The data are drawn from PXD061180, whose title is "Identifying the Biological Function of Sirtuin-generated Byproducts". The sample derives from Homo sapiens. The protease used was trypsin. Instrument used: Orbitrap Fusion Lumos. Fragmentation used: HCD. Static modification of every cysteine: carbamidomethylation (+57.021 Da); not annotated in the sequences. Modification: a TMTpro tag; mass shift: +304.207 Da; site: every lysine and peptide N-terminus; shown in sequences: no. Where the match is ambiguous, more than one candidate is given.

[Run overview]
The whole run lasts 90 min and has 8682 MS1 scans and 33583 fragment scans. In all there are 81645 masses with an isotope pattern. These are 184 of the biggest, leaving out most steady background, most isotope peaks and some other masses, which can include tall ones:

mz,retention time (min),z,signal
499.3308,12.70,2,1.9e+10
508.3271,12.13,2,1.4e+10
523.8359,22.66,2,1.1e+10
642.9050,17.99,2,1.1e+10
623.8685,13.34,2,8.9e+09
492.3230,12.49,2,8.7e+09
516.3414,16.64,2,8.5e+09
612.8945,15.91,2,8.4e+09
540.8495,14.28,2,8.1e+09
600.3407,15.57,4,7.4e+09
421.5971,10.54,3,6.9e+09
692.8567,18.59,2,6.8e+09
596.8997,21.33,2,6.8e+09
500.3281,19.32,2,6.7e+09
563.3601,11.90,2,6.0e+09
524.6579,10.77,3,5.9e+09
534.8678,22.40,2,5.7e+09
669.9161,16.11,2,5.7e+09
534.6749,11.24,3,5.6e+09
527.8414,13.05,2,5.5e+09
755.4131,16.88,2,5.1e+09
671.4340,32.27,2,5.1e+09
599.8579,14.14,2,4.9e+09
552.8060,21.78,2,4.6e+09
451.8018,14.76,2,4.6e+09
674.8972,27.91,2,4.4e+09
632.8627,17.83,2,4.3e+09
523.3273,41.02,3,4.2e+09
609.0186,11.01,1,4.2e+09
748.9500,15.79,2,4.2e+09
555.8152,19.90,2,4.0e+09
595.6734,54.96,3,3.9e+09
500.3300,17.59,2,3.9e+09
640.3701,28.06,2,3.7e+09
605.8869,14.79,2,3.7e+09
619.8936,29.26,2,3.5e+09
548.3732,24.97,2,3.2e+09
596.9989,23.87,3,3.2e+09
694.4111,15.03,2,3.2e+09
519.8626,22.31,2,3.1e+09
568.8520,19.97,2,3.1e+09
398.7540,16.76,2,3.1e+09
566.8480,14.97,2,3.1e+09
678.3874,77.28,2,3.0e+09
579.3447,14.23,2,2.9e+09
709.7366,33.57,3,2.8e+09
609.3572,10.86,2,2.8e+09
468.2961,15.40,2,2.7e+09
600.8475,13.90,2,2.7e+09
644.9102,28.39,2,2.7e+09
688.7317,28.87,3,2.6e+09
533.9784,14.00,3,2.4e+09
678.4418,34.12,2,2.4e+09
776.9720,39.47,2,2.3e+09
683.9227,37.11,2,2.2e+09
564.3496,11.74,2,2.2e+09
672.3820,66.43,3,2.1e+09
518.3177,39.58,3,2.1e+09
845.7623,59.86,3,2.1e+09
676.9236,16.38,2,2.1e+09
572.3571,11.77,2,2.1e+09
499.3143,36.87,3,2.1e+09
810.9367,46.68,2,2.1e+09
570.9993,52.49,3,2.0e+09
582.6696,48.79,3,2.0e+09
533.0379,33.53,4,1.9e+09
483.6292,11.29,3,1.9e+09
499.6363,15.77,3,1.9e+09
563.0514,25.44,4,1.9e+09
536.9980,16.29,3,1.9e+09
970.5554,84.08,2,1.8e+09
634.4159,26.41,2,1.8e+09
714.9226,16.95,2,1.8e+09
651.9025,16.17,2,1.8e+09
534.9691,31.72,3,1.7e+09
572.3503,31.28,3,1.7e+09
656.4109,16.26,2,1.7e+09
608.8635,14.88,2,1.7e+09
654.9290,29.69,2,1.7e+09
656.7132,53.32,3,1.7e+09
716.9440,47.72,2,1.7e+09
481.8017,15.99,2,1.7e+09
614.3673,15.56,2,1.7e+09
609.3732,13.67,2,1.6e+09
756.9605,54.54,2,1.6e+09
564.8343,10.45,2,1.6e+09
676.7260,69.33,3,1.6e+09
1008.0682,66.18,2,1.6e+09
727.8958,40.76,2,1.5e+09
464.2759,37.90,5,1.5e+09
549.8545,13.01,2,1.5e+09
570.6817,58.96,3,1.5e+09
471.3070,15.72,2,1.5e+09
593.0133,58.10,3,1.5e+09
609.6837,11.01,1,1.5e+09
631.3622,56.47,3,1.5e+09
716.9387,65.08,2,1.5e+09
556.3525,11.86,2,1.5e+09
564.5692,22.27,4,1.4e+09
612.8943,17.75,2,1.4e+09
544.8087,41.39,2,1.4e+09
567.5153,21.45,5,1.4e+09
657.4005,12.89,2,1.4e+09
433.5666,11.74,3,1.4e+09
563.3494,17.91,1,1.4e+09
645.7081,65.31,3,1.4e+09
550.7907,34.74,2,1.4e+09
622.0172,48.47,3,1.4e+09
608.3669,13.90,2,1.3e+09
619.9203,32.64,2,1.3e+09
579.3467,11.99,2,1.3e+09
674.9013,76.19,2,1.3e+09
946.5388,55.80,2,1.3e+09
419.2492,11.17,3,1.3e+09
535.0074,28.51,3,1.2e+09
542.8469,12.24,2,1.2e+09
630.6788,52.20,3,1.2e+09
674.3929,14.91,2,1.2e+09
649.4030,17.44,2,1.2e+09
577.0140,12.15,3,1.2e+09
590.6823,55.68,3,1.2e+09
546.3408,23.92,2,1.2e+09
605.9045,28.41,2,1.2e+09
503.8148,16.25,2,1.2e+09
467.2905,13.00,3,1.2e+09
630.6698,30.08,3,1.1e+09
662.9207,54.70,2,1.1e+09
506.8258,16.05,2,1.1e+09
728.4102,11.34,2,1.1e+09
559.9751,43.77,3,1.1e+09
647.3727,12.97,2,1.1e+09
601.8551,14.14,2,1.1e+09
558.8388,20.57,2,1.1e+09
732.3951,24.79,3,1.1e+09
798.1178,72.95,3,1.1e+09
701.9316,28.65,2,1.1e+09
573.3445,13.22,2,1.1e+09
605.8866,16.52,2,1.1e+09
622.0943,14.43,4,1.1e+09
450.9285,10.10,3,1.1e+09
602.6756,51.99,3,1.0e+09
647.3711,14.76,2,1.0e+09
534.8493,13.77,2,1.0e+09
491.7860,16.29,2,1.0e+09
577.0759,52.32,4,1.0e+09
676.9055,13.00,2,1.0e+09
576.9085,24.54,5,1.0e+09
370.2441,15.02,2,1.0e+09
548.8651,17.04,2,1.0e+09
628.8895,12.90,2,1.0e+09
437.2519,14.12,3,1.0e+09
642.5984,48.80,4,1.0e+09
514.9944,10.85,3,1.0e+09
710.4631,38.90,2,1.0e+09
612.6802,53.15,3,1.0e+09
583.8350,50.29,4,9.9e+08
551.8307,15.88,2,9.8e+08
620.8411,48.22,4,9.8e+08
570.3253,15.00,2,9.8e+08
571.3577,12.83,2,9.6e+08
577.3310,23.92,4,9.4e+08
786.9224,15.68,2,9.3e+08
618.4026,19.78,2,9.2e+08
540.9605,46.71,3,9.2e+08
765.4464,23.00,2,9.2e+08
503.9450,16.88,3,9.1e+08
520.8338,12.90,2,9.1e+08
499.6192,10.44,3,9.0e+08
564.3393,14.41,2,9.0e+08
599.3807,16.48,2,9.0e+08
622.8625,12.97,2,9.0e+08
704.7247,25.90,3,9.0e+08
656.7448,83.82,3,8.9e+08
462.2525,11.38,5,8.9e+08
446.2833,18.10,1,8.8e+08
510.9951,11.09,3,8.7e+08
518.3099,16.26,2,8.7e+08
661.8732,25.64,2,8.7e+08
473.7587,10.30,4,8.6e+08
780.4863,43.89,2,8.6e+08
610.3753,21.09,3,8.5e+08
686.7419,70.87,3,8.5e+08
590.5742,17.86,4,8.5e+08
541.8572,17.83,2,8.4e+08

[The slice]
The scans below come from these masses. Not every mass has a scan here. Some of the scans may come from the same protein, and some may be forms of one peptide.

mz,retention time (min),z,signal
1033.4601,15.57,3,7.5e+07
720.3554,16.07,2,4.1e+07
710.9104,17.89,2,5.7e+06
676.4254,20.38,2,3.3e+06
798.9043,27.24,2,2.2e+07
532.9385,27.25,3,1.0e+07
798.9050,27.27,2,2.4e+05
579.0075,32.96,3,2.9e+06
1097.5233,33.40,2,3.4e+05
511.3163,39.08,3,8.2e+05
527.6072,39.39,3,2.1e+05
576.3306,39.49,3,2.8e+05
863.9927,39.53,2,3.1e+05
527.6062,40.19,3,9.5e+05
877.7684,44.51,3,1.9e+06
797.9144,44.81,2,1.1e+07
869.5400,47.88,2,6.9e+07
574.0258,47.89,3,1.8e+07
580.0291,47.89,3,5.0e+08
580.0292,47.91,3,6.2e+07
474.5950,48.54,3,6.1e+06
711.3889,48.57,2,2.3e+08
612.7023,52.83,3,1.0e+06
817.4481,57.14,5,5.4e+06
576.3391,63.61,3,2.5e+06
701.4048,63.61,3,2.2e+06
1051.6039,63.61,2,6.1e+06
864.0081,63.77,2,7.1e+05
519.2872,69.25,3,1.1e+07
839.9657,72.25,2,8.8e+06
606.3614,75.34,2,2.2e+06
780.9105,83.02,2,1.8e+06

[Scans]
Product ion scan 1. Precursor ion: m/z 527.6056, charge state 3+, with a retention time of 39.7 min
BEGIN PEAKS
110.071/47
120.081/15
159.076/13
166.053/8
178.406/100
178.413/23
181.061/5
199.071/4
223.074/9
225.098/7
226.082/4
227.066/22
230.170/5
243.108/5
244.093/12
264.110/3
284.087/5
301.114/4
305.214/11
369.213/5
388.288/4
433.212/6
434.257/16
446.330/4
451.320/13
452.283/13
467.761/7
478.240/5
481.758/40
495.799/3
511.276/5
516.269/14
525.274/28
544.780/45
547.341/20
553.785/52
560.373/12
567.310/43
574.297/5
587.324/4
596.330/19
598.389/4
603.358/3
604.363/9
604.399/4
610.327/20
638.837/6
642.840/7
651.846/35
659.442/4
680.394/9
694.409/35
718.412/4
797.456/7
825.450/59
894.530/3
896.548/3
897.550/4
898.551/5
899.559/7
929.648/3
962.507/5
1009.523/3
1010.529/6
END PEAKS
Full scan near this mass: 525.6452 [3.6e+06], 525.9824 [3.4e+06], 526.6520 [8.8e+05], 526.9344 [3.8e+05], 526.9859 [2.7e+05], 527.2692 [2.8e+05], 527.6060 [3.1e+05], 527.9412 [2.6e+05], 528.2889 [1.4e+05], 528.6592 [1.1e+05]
Leading candidate: EIFMHSGLTQN (confidence 0.98)
Protein: Isoform 4 of Epidermal growth factor receptor substrate 15-like 1 (EPS15L1, Q9UBC2-4) (or a close relative)
Ion assignments: 825.450 -> b4; 553.785 -> b7^2; 110.071 -> H immonium; 544.780 -> b7-H2O^2; 481.758 -> b5^2; 651.846 -> b9-H2O^2; 694.409 -> b3; 525.274 -> b6^2; 547.341 -> b2; 610.327 -> b8^2; 434.257 -> b1; 120.081 -> F immonium; 516.269 -> b6-H2O^2; 244.093 -> y2-NH3; 305.214 -> intact tag; 225.098 -> int(HS); 797.456 -> a4; 243.108 -> y2-H2O; 962.507 -> b5

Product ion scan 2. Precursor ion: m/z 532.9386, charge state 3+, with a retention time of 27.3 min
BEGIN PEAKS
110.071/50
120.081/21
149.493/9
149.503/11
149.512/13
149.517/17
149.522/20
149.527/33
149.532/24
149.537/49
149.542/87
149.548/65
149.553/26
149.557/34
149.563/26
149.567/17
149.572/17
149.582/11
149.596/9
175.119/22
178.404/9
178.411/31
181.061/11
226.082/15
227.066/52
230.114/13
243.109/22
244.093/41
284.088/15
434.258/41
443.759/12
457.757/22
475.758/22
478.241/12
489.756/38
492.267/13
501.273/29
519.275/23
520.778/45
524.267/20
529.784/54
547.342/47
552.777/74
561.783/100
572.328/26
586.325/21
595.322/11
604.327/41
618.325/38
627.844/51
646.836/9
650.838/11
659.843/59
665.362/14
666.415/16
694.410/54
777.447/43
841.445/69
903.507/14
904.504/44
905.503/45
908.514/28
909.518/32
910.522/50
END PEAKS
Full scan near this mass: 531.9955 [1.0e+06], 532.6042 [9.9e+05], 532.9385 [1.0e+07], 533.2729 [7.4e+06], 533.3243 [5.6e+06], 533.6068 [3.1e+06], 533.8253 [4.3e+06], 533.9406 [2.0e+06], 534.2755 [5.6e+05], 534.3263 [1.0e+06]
Against scan 1, this peptide measures about 16.00 Da heavier. Shared peaks include that scan's b1, b2 and b3. Moved by the same mass, divided by the ion's charge: scan 1's b4 to 841.445, b5^2 to 489.756, b7^2 to 561.783, b8^2 to 618.325.
Leading candidate: EIFM[Oxidation]HSGLTQN (confidence 0.99)
Protein: Isoform 4 of Epidermal growth factor receptor substrate 15-like 1 (EPS15L1, Q9UBC2-4) (or a close relative)
Ion assignments: 561.783 -> b7^2; 552.777 -> b7-H2O^2; 841.445 -> b4; 659.843 -> b9-H2O^2; 694.410 -> b3; 110.071 -> H immonium; 547.342 -> b2; 777.447 -> b4-CH4SO; 244.093 -> y2-NH3; 434.258 -> b1; 489.756 -> b5^2; 618.325 -> b8^2; 243.109 -> y2-H2O; 120.081 -> F immonium; 524.267 -> b6-H2O^2; 666.415 -> a3

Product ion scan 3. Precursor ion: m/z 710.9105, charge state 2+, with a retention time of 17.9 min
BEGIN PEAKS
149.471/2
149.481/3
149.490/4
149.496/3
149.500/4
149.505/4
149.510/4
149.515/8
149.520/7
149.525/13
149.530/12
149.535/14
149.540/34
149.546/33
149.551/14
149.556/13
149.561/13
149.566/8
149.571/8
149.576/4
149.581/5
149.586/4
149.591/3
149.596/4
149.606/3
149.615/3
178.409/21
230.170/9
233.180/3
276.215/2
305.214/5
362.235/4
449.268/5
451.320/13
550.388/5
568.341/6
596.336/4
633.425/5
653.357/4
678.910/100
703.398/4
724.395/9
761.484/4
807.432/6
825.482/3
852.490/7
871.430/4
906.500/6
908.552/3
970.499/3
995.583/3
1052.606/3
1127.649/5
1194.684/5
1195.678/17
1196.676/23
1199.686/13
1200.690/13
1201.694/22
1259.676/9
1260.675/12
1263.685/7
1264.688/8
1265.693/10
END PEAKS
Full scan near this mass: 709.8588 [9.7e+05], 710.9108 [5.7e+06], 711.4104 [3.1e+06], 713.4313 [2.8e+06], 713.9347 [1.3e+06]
Leading candidate: GSFGAM[Oxidation]VK (confidence 0.90)
Protein: Isoform 4 of Epidermal growth factor receptor substrate 15-like 1 (EPS15L1, Q9UBC2-4)
Ion assignments: 678.910 -> parent-CH4SO^2; 451.320 -> y1; 724.395 -> b5; 568.341 -> a3; 807.432 -> b6-CH4SO; 906.500 -> b7-CH4SO; 305.214 -> intact tag; 449.268 -> b2; 550.388 -> y2; 633.425 -> y3-CH4SO; 362.235 -> b1; 596.336 -> b3; 761.484 -> y5-CH4SO; 871.430 -> b6; 653.357 -> b4; 995.583 -> y7-CH4SO; 970.499 -> b7; 908.552 -> y6-CH4SO; 825.482 -> y5

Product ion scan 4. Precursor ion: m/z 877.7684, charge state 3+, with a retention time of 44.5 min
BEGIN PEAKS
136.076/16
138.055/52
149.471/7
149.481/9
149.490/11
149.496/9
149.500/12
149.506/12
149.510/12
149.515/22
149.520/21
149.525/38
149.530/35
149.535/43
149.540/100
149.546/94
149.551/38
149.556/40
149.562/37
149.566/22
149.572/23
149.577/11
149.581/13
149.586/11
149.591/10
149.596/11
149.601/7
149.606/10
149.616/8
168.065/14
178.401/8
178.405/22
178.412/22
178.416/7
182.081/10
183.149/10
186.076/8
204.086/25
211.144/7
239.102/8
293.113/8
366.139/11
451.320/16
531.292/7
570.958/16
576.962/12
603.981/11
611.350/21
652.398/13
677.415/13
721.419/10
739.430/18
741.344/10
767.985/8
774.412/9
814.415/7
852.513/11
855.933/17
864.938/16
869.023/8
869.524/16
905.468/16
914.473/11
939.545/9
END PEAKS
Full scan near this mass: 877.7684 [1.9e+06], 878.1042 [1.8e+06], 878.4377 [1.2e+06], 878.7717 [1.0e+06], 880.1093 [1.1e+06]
Leading candidate: SFISISNSSSAENDNYCK (confidence 0.90)
Protein: Endoribonuclease Dicer (DICER1, Q9UPY3)
Ion assignments: 611.350 -> y2; 739.430 -> b4; 136.076 -> Y immonium; 451.320 -> y1; 652.398 -> b3; 852.513 -> b5; 721.419 -> b4-H2O; 774.412 -> y3; 939.545 -> b6

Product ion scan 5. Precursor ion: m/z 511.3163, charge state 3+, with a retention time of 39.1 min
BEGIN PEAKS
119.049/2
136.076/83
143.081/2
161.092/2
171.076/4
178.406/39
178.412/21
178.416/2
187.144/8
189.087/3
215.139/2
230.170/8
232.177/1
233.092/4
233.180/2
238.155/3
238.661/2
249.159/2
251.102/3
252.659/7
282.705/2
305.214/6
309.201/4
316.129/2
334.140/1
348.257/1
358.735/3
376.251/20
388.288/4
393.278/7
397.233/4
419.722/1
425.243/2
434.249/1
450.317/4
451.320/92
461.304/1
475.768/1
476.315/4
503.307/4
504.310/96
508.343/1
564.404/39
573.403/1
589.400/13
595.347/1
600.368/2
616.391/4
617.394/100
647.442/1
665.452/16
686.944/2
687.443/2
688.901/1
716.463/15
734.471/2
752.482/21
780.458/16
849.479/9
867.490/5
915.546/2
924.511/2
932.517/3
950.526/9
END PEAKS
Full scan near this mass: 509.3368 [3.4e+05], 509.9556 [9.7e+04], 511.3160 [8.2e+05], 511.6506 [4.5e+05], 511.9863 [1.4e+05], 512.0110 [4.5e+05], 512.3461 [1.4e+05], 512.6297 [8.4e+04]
Leading candidate: AQLYSTLK (confidence 0.99)
Protein: Transportin-3 (TNPO3, Q9Y5L0)
Ion assignments: 617.394 -> b3; 504.310 -> b2; 451.320 -> y1; 136.076 -> Y immonium; 564.404 -> y2; 752.482 -> y4; 376.251 -> b1; 780.458 -> b4; 665.452 -> y3; 589.400 -> a3; 849.479 -> b5-H2O; 950.526 -> b6-H2O; 187.144 -> int(TL-CO); 305.214 -> intact tag; 867.490 -> b5; 476.315 -> a2; 233.092 -> int(YS-H2O); 171.076 -> int(ST-H2O); 189.087 -> int(ST); 251.102 -> int(YS); 161.092 -> int(ST-CO); 282.705 -> y2^2; 600.368 -> b3-NH3; 734.471 -> y4-H2O; 915.546 -> y5; 215.139 -> int(TL); 348.257 -> a1; 647.442 -> y3-H2O

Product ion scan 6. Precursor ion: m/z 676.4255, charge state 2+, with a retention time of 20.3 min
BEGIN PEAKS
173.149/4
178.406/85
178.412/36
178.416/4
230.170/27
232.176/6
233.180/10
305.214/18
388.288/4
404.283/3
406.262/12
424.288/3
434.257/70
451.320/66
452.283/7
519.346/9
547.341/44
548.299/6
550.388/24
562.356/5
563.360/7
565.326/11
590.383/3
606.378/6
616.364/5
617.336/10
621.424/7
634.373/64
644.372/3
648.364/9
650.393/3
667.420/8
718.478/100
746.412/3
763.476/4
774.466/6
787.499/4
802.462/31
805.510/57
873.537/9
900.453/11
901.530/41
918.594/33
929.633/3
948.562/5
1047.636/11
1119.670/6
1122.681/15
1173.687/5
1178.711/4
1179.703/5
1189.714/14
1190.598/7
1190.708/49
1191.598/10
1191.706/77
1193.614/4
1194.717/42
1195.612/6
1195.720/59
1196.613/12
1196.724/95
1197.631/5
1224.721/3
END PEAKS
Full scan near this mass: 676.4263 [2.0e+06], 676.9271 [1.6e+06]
Leading candidate: EISPAVK (confidence 0.99)
Protein: DNA polymerase epsilon catalytic subunit A (POLE, Q07864)
Ion assignments: 718.478 -> y4; 434.257 -> b1; 451.320 -> y1; 634.373 -> b3; 805.510 -> y5; 547.341 -> b2; 901.530 -> b6; 918.594 -> y6; 802.462 -> b5; 550.388 -> y2; 305.214 -> intact tag; 406.262 -> a1; 519.346 -> a2; 873.537 -> a6; 667.420 -> parent-H2O^2; 621.424 -> y3; 774.466 -> a5; 606.378 -> a3; 616.364 -> b3-H2O; 787.499 -> y5-H2O

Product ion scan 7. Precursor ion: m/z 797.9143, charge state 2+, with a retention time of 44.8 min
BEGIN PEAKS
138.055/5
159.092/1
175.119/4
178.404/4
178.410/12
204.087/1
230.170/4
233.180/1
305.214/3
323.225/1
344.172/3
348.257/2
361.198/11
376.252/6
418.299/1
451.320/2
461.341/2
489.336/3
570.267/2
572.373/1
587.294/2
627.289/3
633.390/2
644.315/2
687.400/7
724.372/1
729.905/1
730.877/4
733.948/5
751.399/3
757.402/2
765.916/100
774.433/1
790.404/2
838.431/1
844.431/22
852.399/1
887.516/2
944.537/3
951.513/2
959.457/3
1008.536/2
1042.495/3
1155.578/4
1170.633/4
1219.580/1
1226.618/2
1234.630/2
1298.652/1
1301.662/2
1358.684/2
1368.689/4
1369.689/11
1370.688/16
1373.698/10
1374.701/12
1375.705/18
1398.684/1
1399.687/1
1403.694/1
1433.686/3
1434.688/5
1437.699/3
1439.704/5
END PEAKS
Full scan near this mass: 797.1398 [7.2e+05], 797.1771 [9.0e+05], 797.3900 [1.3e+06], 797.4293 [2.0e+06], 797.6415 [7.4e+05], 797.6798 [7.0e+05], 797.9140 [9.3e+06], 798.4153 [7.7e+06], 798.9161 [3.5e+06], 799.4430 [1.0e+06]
Leading candidate: ALM[Oxidation]DSLGPEWR (confidence 0.99)
Protein: Mitochondrial import receptor subunit TOM34 (TOMM34, Q15785)
Ion assignments: 765.916 -> parent-CH4SO^2; 844.431 -> y7; 361.198 -> y2; 687.400 -> b4-CH4SO; 376.252 -> b1; 1170.633 -> b9-CH4SO; 175.119 -> y1; 1155.578 -> y10-CH4SO; 305.214 -> intact tag; 944.537 -> b7-CH4SO; 489.336 -> b2; 344.172 -> y2-NH3; 959.457 -> y8; 1042.495 -> y9-CH4SO; 751.399 -> b4; 627.289 -> y5-NH3; 887.516 -> b6-CH4SO; 1234.630 -> b9; 644.315 -> y5; 757.402 -> y6; 1008.536 -> b7; 348.257 -> a1; 461.341 -> a2; 951.513 -> b6; 570.267 -> y4-NH3; 587.294 -> y4; 838.431 -> b5; 774.433 -> b5-CH4SO; 1219.580 -> y10; 572.373 -> b3-CH4SO; 159.092 -> W immonium

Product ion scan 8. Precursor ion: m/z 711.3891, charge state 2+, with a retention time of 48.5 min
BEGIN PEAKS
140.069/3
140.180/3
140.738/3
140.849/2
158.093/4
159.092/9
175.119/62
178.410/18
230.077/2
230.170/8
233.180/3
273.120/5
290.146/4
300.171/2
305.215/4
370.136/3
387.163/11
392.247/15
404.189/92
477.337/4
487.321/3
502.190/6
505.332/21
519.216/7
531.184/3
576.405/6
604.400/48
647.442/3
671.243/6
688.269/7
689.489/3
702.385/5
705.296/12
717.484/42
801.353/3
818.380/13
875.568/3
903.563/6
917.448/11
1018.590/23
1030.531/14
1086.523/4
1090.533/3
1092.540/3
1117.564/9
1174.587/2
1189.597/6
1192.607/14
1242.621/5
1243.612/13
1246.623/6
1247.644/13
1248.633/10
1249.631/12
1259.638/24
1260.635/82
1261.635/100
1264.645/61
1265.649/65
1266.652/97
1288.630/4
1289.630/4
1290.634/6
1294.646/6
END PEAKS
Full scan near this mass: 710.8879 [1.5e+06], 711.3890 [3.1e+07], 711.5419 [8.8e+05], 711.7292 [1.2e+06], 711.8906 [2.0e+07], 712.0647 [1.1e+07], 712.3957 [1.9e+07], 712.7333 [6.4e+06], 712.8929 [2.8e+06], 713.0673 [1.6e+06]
Leading candidate: SLVIWDNDR (confidence 0.99)
Protein: Retinoid-binding protein 7 (RBP7, Q96R05)
Ion assignments: 404.189 -> y3; 175.119 -> y1; 604.400 -> b3; 717.484 -> b4; 1018.590 -> b6; 505.332 -> b2; 392.247 -> b1; 1030.531 -> y8; 818.380 -> y6; 705.296 -> y5; 917.448 -> y7; 387.163 -> y3-NH3; 159.092 -> W immonium; 688.269 -> y5-NH3; 519.216 -> y4; 903.563 -> b5; 502.190 -> y4-NH3; 576.405 -> a3; 273.120 -> y2-NH3; 702.385 -> parent-H2O^2; 305.215 -> intact tag; 290.146 -> y2; 477.337 -> a2; 158.093 -> y1-NH3; 487.321 -> b2-H2O; 801.353 -> y6-NH3; 531.184 -> int(WDND); 689.489 -> a4; 875.568 -> a5; 230.077 -> int(DN); 300.171 -> int(IW)

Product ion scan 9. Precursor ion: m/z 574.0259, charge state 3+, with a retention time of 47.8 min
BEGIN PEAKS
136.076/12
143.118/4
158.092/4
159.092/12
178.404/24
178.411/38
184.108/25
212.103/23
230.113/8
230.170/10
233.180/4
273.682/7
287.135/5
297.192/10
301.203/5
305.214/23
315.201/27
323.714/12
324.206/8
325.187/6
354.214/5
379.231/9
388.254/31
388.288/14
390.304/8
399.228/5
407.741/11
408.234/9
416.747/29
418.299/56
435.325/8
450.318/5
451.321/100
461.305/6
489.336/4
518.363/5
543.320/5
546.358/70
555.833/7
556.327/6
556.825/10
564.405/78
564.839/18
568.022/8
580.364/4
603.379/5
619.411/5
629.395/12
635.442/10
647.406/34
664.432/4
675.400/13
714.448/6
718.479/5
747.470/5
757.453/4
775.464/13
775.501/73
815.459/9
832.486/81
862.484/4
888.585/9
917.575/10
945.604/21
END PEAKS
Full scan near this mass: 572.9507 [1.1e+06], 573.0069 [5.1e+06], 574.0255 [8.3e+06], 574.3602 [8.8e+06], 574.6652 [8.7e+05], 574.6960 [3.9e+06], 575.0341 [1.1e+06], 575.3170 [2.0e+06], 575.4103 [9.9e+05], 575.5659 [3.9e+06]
Leading candidate: LQTQGLGT[Dehydrated]ALK (confidence 0.90)
Protein: ERO1-like protein alpha (ERO1A, Q96HE7) (or a close relative)
Ion assignments: 451.321 -> y1; 832.486 -> b5; 564.405 -> y2; 775.501 -> y5; 546.358 -> b2; 418.299 -> b1; 647.406 -> b3; 388.254 -> y5^2; 212.103 -> int(GT[Dehydrated]A); 305.214 -> intact tag; 945.604 -> y7; 775.464 -> b4; 629.395 -> b3-H2O; 635.442 -> y3; 815.459 -> b5-NH3; 888.585 -> y6; 568.022 -> parent-H2O^3; 230.113 -> int(QT); 390.304 -> a1; 325.187 -> int(LGT[Dehydrated]A); 518.363 -> a2; 747.470 -> a4; 287.135 -> int(TQG); 619.411 -> a3; 718.479 -> y4; 757.453 -> b4-H2O

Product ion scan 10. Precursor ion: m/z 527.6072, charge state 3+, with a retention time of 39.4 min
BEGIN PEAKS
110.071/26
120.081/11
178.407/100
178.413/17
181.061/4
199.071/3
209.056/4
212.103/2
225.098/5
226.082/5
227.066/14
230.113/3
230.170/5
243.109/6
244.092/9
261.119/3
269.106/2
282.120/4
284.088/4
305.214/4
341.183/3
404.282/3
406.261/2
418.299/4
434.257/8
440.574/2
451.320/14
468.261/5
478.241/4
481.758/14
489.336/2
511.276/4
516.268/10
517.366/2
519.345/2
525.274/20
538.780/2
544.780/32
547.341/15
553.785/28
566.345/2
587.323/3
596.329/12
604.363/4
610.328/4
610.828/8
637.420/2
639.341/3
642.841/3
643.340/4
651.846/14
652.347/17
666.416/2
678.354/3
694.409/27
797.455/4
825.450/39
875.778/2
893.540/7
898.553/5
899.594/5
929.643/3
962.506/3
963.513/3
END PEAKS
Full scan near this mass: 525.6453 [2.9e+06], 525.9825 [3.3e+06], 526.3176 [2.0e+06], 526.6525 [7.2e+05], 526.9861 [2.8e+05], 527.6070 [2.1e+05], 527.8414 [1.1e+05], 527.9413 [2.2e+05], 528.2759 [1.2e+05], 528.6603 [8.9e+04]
Same precursor as scan 1 and at about the same time. The peaks in common include that scan's b2, b3, b4, b5, b5^2, b6^2, b7^2 and b8^2.
Leading candidate: EIFMHSGLTQN (confidence 0.99)
Protein: Isoform 4 of Epidermal growth factor receptor substrate 15-like 1 (EPS15L1, Q9UBC2-4) (or a close relative)
Ion assignments: 825.450 -> b4; 544.780 -> b7-H2O^2; 553.785 -> b7^2; 694.409 -> b3; 110.071 -> H immonium; 525.274 -> b6^2; 652.347 -> b9-H2O^2+i; 547.341 -> b2; 481.758 -> b5^2; 651.846 -> b9-H2O^2; 120.081 -> F immonium; 516.268 -> b6-H2O^2; 244.092 -> y2-NH3; 434.257 -> b1; 243.109 -> y2-H2O; 225.098 -> int(HS); 610.328 -> b8^2; 305.214 -> intact tag; 797.455 -> a4; 282.120 -> int(HSG); 230.113 -> int(TQ); 261.119 -> y2; 963.513 -> b5+i; 962.506 -> b5; 666.416 -> a3; 212.103 -> int(TQ-H2O); 406.261 -> a1; 269.106 -> int(MH); 519.345 -> a2

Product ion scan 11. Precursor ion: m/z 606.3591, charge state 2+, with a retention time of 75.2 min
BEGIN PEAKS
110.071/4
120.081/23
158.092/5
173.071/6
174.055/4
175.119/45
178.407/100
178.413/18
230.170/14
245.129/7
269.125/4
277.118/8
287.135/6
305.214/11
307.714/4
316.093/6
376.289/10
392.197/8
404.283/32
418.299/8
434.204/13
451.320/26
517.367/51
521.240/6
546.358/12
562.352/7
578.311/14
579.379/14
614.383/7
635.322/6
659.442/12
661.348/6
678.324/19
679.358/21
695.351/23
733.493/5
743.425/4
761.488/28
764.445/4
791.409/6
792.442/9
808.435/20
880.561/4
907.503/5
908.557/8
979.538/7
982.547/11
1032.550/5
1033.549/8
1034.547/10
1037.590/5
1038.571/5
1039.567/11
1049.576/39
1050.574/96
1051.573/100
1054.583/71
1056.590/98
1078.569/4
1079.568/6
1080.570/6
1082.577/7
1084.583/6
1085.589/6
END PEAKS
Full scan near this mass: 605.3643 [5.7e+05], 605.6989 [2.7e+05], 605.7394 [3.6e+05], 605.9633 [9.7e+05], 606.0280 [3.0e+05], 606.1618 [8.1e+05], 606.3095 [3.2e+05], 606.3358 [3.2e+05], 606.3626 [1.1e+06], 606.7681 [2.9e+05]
Leading candidate: VLPFFER (confidence 0.98)
Protein: ERO1-like protein alpha (ERO1A, Q96HE7)
Ion assignments: 517.367 -> b2; 175.119 -> y1; 404.283 -> b1; 761.488 -> b4; 695.351 -> y5; 120.081 -> F immonium; 808.435 -> y6; 678.324 -> y5-NH3; 434.204 -> y3-NH3; 305.214 -> intact tag; 376.289 -> a1; 908.557 -> b5; 392.197 -> int(PFF); 521.240 -> int(PFFE); 287.135 -> y2-NH3; 791.409 -> y6-NH3; 733.493 -> a4; 158.092 -> y1-NH3; 1037.590 -> b6; 880.561 -> a5

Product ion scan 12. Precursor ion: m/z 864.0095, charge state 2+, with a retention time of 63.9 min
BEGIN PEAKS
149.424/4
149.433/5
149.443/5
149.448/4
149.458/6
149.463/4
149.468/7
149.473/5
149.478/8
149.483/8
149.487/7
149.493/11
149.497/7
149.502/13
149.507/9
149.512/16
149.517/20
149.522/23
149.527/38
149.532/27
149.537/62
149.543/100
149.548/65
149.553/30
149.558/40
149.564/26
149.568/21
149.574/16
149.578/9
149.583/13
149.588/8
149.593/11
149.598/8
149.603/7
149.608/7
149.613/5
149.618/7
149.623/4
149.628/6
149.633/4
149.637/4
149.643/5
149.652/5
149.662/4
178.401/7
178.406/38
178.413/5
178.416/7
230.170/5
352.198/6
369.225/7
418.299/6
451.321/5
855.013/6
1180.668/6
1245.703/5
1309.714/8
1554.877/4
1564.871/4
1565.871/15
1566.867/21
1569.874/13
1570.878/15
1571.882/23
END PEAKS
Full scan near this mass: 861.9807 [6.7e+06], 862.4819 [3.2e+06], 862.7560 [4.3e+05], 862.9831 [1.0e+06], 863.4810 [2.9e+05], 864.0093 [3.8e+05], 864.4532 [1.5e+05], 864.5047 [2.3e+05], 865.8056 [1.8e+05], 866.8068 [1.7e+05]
Leading candidate: LEGQETLLGLPPR (confidence 0.90)
Protein: PDZ domain-containing protein 8 (PDZD8, Q8NEN9)
Ion assignments: 1309.714 -> y12; 369.225 -> y3; 1180.668 -> y11; 352.198 -> y3-NH3; 418.299 -> b1; 1245.703 -> b9

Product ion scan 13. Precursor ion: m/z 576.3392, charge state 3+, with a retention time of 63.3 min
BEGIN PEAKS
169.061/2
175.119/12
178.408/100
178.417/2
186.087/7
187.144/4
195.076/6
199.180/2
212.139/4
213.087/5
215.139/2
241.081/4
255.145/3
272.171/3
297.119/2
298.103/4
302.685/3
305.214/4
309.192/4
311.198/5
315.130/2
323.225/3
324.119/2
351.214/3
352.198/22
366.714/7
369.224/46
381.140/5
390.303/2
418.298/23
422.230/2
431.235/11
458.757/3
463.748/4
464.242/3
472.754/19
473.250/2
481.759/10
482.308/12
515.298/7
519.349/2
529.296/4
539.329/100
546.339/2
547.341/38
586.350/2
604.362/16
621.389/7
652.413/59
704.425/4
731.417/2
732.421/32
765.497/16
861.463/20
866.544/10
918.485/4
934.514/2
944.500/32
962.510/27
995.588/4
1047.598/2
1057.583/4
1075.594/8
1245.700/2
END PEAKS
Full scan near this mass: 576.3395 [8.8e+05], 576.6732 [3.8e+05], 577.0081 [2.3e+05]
The same neutral mass as scan 12, in a different charge state. Recurring here: that scan's b1, b9 and y3.
Leading candidate: LEGQETLLGLPPR (confidence 0.99)
Protein: PDZ domain-containing protein 8 (PDZD8, Q8NEN9)
Ion assignments: 539.329 -> y5; 652.413 -> y6; 369.224 -> y3; 547.341 -> b2; 732.421 -> b4; 944.500 -> b6-H2O; 962.510 -> b6; 418.298 -> b1; 352.198 -> y3-NH3; 861.463 -> b5; 604.362 -> b3; 765.497 -> y7; 482.308 -> y4; 175.119 -> y1; 866.544 -> y8; 1075.594 -> b7; 186.087 -> int(GQ); 995.588 -> y9; 187.144 -> int(TL-CO); 305.214 -> intact tag; 1057.583 -> b7-H2O; 704.425 -> a4; 255.145 -> y2-NH3; 351.214 -> y3-H2O; 272.171 -> y2; 586.350 -> b3-H2O; 1245.700 -> b9; 297.119 -> int(EGQ-H2O); 215.139 -> int(TL); 390.303 -> a1; 315.130 -> int(EGQ); 1047.598 -> a7; 934.514 -> a6; 519.349 -> a2

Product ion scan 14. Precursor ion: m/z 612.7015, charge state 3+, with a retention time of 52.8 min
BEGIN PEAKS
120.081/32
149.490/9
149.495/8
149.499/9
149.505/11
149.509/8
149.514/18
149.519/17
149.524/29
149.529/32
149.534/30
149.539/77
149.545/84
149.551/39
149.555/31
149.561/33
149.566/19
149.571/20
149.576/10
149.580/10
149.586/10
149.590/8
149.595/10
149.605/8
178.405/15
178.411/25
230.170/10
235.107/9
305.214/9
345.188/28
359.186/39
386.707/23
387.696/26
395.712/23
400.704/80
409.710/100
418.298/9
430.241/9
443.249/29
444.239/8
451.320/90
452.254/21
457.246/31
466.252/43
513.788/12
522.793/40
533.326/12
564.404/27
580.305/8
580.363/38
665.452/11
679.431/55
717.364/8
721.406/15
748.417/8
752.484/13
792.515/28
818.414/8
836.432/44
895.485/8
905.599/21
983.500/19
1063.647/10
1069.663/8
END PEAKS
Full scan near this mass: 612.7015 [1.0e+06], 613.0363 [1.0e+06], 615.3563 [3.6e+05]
Leading candidate: GW[Dioxidation]HTILIVEK (confidence 0.90)
Protein: Serine/threonine-protein kinase Nek9 (NEK9, Q8TD19)
Ion assignments: 409.710 -> b4^2; 451.320 -> y1; 400.704 -> b4-H2O^2; 679.431 -> y3; 466.252 -> b5^2; 522.793 -> b6^2; 359.186 -> b3^2; 580.363 -> y2; 457.246 -> b5-H2O^2; 792.515 -> y4; 905.599 -> y5; 513.788 -> b6-H2O^2; 305.214 -> intact tag; 580.305 -> b2; 717.364 -> b3; 818.414 -> b4

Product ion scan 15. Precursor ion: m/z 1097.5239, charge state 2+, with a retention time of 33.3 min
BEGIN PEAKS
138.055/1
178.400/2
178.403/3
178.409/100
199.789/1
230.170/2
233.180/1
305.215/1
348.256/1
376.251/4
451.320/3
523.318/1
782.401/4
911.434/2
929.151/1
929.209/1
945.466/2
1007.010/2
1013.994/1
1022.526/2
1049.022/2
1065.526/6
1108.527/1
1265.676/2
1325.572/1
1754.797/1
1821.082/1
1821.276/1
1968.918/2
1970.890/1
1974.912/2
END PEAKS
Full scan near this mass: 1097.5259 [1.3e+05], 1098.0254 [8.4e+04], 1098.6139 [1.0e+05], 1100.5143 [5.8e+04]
Leading candidate: AFGSDYYGCM[Oxidation]GVDK (confidence 0.90)
Protein: Serine/threonine-protein kinase Nek9 (NEK9, Q8TD19)
Ion assignments: 1065.526 -> parent-CH4SO^2; 376.251 -> b1; 782.401 -> b5; 451.320 -> y1; 945.466 -> b6; 1022.526 -> y7-CH4SO; 348.256 -> a1; 1108.527 -> b7; 1325.572 -> b9; 305.215 -> intact tag; 523.318 -> b2; 1754.797 -> y13-CH4SO

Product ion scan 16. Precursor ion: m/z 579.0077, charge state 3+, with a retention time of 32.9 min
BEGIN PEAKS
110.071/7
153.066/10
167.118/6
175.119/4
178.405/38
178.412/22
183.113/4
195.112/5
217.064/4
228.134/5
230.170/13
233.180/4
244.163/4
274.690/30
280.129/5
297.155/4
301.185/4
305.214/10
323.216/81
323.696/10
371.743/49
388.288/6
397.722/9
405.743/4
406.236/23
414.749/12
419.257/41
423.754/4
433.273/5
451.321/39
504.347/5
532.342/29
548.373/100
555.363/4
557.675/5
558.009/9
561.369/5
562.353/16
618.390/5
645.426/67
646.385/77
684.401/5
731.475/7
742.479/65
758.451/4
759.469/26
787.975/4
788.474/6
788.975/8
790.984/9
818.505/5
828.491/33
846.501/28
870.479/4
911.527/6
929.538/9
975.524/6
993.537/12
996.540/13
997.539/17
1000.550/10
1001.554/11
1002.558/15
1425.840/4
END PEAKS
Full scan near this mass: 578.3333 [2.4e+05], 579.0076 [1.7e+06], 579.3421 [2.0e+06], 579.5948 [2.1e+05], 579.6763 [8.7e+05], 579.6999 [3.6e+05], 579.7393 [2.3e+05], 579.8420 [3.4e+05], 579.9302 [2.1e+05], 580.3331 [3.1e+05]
Leading candidate: NLNLSM[Oxidation]PPPK (confidence 0.99)
Protein: Isoform 4 of Epidermal growth factor receptor substrate 15-like 1 (EPS15L1, Q9UBC2-4) (or a close relative)
Ion assignments: 548.373 -> y2; 323.216 -> y3^2; 646.385 -> b3; 645.426 -> y3; 742.479 -> y4; 371.743 -> y4^2; 419.257 -> b1; 451.321 -> y1; 828.491 -> b5-H2O; 274.690 -> y2^2; 532.342 -> b2; 846.501 -> b5; 759.469 -> b4; 993.537 -> b6; 305.214 -> intact tag; 929.538 -> b6-CH4SO; 558.009 -> parent-CH4SO^3+i; 731.475 -> a4; 975.524 -> b6-H2O; 167.118 -> int(PP-CO); 557.675 -> parent-CH4SO^3; 818.505 -> a5; 618.390 -> a3; 504.347 -> a2; 195.112 -> int(PP); 228.134 -> int(LN)

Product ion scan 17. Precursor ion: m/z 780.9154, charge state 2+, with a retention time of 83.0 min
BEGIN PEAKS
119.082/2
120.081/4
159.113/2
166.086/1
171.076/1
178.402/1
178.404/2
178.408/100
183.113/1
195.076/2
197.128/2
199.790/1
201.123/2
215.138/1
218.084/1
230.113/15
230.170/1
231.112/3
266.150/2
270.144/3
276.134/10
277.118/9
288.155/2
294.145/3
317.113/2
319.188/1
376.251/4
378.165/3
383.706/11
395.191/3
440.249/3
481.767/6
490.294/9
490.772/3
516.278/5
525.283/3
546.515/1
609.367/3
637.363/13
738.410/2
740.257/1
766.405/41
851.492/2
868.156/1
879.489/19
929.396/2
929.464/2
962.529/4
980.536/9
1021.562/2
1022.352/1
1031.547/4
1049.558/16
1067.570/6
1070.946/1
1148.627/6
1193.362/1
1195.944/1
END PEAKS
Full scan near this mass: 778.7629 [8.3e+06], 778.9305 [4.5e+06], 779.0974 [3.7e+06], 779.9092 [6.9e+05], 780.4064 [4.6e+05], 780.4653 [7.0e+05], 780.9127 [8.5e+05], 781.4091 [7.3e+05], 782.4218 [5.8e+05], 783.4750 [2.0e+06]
Leading candidate: ANFELTSVTQF (confidence 0.99)
Protein: DCC-interacting protein 13-beta (APPL2, Q8NEU8)
Ion assignments: 766.405 -> b4; 879.489 -> b5; 1049.558 -> b7-H2O; 230.113 -> int(TQ); 637.363 -> b3; 276.134 -> y2-H2O; 277.118 -> y2-NH3; 490.294 -> b2; 980.536 -> b6; 1067.570 -> b7; 1148.627 -> b8-H2O; 962.529 -> b6-H2O; 376.251 -> b1; 120.081 -> F immonium; 270.144 -> int(TSV-H2O); 294.145 -> y2; 395.191 -> y3; 378.165 -> y3-NH3; 609.367 -> a3; 738.410 -> a4; 851.492 -> a5; 197.128 -> int(LT-H2O); 201.123 -> int(VT); 288.155 -> int(TSV); 166.086 -> y1; 215.138 -> int(LT); 183.113 -> int(VT-H2O)

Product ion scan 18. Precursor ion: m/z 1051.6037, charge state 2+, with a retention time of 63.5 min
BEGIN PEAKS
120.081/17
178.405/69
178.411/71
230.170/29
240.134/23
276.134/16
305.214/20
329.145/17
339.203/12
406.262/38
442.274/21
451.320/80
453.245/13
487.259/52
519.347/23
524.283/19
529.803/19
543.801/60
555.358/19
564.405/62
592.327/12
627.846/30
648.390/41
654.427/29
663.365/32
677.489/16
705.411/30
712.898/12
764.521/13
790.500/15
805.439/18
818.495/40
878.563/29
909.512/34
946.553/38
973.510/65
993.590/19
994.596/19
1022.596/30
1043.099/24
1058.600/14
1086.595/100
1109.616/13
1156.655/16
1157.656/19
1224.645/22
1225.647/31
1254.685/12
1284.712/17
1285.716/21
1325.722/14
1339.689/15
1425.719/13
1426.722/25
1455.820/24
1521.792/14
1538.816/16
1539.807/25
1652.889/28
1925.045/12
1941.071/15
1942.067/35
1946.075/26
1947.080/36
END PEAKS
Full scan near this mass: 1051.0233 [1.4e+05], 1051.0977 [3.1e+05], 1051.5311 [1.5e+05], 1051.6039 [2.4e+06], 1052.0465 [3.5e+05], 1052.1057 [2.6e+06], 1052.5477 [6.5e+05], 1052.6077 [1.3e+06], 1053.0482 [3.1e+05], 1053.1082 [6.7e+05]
Leading candidate: TLEGIQYDNSILK (confidence 0.99)
Protein: Isoform 4 of Inhibitor of nuclear factor kappa-B kinase-interacting protein (IKBIP, Q70UQ0-4)
Ion assignments: 451.320 -> y1; 564.405 -> y2; 648.390 -> b3; 818.495 -> b5; 946.553 -> b6; 406.262 -> b1; 1225.647 -> b8+i; 705.411 -> b4; 878.563 -> y5; 1539.807 -> b11+i; 1043.099 -> parent-NH3^2; 519.347 -> b2; 1224.645 -> b8; 1285.716 -> y8+i; 305.214 -> intact tag; 994.596 -> y6+i; 1157.656 -> y7+i; 993.590 -> y6; 1284.712 -> y8; 1538.816 -> b11; 1156.655 -> y7; 677.489 -> y3; 790.500 -> a5; 1425.719 -> b10; 764.521 -> y4; 1109.616 -> b7

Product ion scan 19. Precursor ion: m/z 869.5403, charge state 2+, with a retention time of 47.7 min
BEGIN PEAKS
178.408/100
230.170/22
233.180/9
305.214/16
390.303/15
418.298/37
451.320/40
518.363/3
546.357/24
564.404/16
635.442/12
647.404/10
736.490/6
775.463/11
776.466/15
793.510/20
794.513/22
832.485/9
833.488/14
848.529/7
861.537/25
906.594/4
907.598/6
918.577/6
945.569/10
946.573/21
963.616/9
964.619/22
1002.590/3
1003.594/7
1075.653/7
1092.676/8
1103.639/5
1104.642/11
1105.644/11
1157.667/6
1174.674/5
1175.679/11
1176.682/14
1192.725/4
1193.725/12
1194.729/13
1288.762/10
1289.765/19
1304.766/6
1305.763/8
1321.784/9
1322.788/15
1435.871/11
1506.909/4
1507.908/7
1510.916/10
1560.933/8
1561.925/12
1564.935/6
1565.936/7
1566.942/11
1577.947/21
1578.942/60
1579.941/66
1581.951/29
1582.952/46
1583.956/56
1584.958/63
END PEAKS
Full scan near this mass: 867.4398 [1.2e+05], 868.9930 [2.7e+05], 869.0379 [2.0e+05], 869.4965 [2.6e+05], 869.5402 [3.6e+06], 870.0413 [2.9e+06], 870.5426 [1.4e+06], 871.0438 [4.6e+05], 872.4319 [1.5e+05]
Compared with scan 9, the neutral mass is about 18.01 Da heavier. The peaks in common include scan 9's b1, b2, b3, b4, b5, y1, y2 and y3. Shifted by that mass: scan 9's y4 to 736.490, y5 to 793.510, y6 to 906.594, y7 to 963.616.
Leading candidate: LQTQGLGTALK (confidence 0.99)
Protein: ERO1-like protein alpha (ERO1A, Q96HE7) (or a close relative)
Ion assignments: 451.320 -> y1; 418.298 -> b1; 546.357 -> b2; 793.510 -> y5; 305.214 -> intact tag; 564.404 -> y2; 390.303 -> a1; 635.442 -> y3; 775.463 -> b4; 945.569 -> b6; 647.404 -> b3; 963.616 -> y7; 832.485 -> b5; 736.490 -> y4; 1174.674 -> b9; 1103.639 -> b8; 906.594 -> y6; 1192.725 -> y9; 518.363 -> a2; 1002.590 -> b7

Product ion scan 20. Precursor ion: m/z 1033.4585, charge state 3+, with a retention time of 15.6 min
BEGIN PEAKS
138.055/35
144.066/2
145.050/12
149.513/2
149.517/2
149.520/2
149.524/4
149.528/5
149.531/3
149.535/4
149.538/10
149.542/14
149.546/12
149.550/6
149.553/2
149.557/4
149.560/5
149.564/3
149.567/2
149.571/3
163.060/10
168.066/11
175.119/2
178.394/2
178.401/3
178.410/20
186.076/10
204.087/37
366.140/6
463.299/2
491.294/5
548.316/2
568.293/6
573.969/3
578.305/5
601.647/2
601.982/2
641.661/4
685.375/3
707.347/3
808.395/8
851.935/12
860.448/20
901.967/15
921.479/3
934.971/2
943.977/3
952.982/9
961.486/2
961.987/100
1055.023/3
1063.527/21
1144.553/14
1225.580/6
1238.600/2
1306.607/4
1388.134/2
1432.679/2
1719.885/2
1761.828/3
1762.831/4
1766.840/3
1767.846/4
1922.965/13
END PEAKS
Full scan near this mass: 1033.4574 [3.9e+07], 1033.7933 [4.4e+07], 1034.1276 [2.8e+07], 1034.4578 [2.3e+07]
Leading candidate: WGHN[Glycan:HexNAc2Hex6]ITEFQQR (confidence 0.90)
Protein: ERO1-like protein alpha (ERO1A, Q96HE7)
Ion assignments: 961.987 -> Y1^2; 204.087 -> HexNAc; 138.055 -> HexNAc fragment; 1063.527 -> Y2^2; 860.448 -> Y0^2; 1144.553 -> Y3^2; 1922.965 -> Y1; 168.066 -> HexNAc-2H2O; 186.076 -> HexNAc-H2O; 808.395 -> y6; 1225.580 -> Y4^2; 366.140 -> HexHexNAc; 491.294 -> b1; 578.305 -> y4; 641.661 -> Y1^3; 1306.607 -> Y5^2; 921.479 -> y7; 685.375 -> b3; 707.347 -> y5; 573.969 -> Y0^3; 175.119 -> y1; 1719.885 -> Y0; 463.299 -> a1; 548.316 -> b2; 144.066 -> HexNAc fragment

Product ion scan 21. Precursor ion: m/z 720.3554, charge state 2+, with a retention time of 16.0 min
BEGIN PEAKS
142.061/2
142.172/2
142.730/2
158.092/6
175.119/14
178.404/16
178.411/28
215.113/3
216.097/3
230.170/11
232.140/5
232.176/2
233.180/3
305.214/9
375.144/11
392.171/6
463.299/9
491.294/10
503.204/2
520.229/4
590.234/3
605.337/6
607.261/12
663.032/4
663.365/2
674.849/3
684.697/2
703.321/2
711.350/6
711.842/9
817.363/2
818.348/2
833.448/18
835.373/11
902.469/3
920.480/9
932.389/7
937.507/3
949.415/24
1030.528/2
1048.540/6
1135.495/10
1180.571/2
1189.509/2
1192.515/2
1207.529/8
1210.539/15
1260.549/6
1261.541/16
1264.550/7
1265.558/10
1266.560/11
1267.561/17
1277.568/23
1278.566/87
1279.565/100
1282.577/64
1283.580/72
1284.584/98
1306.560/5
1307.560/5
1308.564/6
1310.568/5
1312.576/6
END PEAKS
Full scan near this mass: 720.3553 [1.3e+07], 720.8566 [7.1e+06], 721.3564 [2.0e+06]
Leading candidate: WNDISQCGR (confidence 0.99)
Protein: ERO1-like protein alpha (ERO1A, Q96HE7)
Ion assignments: 949.415 -> y8; 833.448 -> b4; 175.119 -> y1; 607.261 -> y5; 375.144 -> y3-NH3; 835.373 -> y7; 491.294 -> b1; 920.480 -> b5; 711.842 -> parent-NH3^2; 463.299 -> a1; 305.214 -> intact tag; 932.389 -> y8-NH3; 605.337 -> b2; 1048.540 -> b6; 158.092 -> y1-NH3; 392.171 -> y3; 711.350 -> parent-H2O^2; 232.140 -> y2; 520.229 -> y4; 902.469 -> b5-H2O; 215.113 -> y2-NH3; 590.234 -> y5-NH3; 818.348 -> y7-NH3; 703.321 -> y6-NH3; 1030.528 -> b6-H2O; 503.204 -> y4-NH3; 817.363 -> y7-H2O

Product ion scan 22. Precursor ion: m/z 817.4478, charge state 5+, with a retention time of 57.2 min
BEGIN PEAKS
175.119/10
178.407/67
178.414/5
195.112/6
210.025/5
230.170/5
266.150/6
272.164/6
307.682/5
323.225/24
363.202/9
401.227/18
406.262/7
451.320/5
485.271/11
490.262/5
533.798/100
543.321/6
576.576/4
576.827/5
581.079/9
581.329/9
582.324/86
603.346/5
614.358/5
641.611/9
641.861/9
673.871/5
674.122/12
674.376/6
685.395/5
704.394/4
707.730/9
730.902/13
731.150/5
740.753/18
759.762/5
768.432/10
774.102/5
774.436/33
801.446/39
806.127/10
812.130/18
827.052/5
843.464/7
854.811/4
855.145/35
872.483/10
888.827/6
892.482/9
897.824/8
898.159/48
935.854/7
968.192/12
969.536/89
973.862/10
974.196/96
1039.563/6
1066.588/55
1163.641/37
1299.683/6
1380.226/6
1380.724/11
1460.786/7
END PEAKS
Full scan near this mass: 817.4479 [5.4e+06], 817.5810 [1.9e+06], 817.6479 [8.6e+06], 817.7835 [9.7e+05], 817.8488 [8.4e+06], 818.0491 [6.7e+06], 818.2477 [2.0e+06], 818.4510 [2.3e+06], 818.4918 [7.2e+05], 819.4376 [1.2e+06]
Leading candidate: not identified

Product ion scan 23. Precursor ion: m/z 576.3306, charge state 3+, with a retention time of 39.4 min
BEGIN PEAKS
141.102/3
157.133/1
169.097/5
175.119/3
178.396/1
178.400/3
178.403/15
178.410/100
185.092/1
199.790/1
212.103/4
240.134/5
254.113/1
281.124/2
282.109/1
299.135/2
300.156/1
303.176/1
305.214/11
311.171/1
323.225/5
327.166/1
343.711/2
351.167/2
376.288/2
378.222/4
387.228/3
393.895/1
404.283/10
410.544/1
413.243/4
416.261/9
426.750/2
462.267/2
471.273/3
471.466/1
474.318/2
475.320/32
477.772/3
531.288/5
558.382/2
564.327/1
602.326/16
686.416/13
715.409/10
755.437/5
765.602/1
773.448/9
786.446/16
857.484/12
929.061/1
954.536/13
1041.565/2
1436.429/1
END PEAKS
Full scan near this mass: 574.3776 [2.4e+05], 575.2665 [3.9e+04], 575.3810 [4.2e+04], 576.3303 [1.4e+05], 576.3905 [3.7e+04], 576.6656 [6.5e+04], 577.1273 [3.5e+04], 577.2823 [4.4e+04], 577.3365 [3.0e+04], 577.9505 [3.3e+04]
Leading candidate: VAPNSPAAIADLQR (confidence 0.99)
Protein: PDZ domain-containing protein 8 (PDZD8, Q8NEN9)
Ion assignments: 475.320 -> b2; 786.446 -> y7; 602.326 -> y5; 954.536 -> y9; 686.416 -> b4; 857.484 -> y8; 305.214 -> intact tag; 715.409 -> y6; 404.283 -> b1; 416.261 -> y3; 773.448 -> b5; 755.437 -> b5-H2O; 531.288 -> y4; 169.097 -> int(AP); 240.134 -> int(PAA); 212.103 -> int(PN); 141.102 -> int(AP-CO); 175.119 -> y1; 477.772 -> y9^2; 281.124 -> int(PNS-H2O); 376.288 -> a1; 299.135 -> int(PNS); 1041.565 -> y10; 303.176 -> y2; 327.166 -> int(SPAA); 300.156 -> int(IAD); 185.092 -> int(SP)

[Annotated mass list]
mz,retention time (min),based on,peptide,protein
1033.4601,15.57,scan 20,WGHN[Glycan:HexNAc2Hex6]ITEFQQR,ERO1A
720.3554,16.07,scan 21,WNDISQCGR,ERO1A
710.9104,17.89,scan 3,GSFGAM[Oxidation]VK,EPS15L1
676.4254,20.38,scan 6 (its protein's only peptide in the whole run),EISPAVK,POLE (rests on one peptide)
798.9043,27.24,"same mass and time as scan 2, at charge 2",EIFM[Oxidation]HSGLTQN,EPS15L1 (or a close relative)
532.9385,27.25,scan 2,EIFM[Oxidation]HSGLTQN,EPS15L1 (or a close relative)
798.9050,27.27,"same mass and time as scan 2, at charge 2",EIFM[Oxidation]HSGLTQN,EPS15L1 (or a close relative)
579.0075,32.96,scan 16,NLNLSM[Oxidation]PPPK,EPS15L1 (or a close relative)
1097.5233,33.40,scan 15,AFGSDYYGCM[Oxidation]GVDK,NEK9
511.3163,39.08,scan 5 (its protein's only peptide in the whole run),AQLYSTLK,TNPO3 (rests on one peptide)
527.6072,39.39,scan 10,EIFMHSGLTQN,EPS15L1 (or a close relative)
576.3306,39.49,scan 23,VAPNSPAAIADLQR,PDZD8
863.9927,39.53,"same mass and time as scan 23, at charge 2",VAPNSPAAIADLQR,PDZD8
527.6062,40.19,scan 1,EIFMHSGLTQN,EPS15L1 (or a close relative)
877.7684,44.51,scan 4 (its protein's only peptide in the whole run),SFISISNSSSAENDNYCK,DICER1 (rests on one peptide)
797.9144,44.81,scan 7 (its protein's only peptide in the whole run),ALM[Oxidation]DSLGPEWR,TOMM34 (rests on one peptide)
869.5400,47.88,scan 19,LQTQGLGTALK,ERO1A (or a close relative)
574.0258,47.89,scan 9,LQTQGLGT[Dehydrated]ALK,ERO1A (or a close relative)
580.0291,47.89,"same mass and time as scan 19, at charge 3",LQTQGLGTALK,ERO1A (or a close relative)
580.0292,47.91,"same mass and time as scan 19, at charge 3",LQTQGLGTALK,ERO1A (or a close relative)
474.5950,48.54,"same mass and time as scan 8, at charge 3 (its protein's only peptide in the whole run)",SLVIWDNDR,RBP7 (rests on one peptide)
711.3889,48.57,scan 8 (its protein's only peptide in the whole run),SLVIWDNDR,RBP7 (rests on one peptide)
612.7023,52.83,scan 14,GW[Dioxidation]HTILIVEK,NEK9
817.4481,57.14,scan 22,unknown,-
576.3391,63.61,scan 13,LEGQETLLGLPPR,PDZD8
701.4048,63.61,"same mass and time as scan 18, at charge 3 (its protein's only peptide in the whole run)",TLEGIQYDNSILK,IKBIP (rests on one peptide)
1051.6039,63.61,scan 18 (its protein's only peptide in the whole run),TLEGIQYDNSILK,IKBIP (rests on one peptide)
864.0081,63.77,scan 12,LEGQETLLGLPPR,PDZD8
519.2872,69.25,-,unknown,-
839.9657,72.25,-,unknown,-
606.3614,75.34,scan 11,VLPFFER,ERO1A
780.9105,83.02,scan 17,ANFELTSVTQF,APPL2

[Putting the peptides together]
- Scans 1, 2, 3, 10 and 16: 3 peptides of Isoform 4 of Epidermal growth factor receptor substrate 15-like 1 (EPS15L1, Q9UBC2-4). These scans cover residues 93-102, 301-311 and 592-599 of its 601 residues. 2 of the peptides could also come from a close relative.
- Scans 9, 11, 19, 20 and 21: 4 peptides of ERO1-like protein alpha (ERO1A, Q96HE7). These scans cover residues 88-96, 277-287, 318-324 and 403-413 of its 468 residues. 1 of the peptides could also come from a close relative.
- Scans 12, 13 and 23: 2 peptides of PDZ domain-containing protein 8 (PDZD8, Q8NEN9). These scans cover residues 399-412 and 907-919 of its 1154 residues.
- Scans 14 and 15: 2 peptides of Serine/threonine-protein kinase Nek9 (NEK9, Q8TD19). These scans cover residues 449-462 and 717-726 of its 979 residues.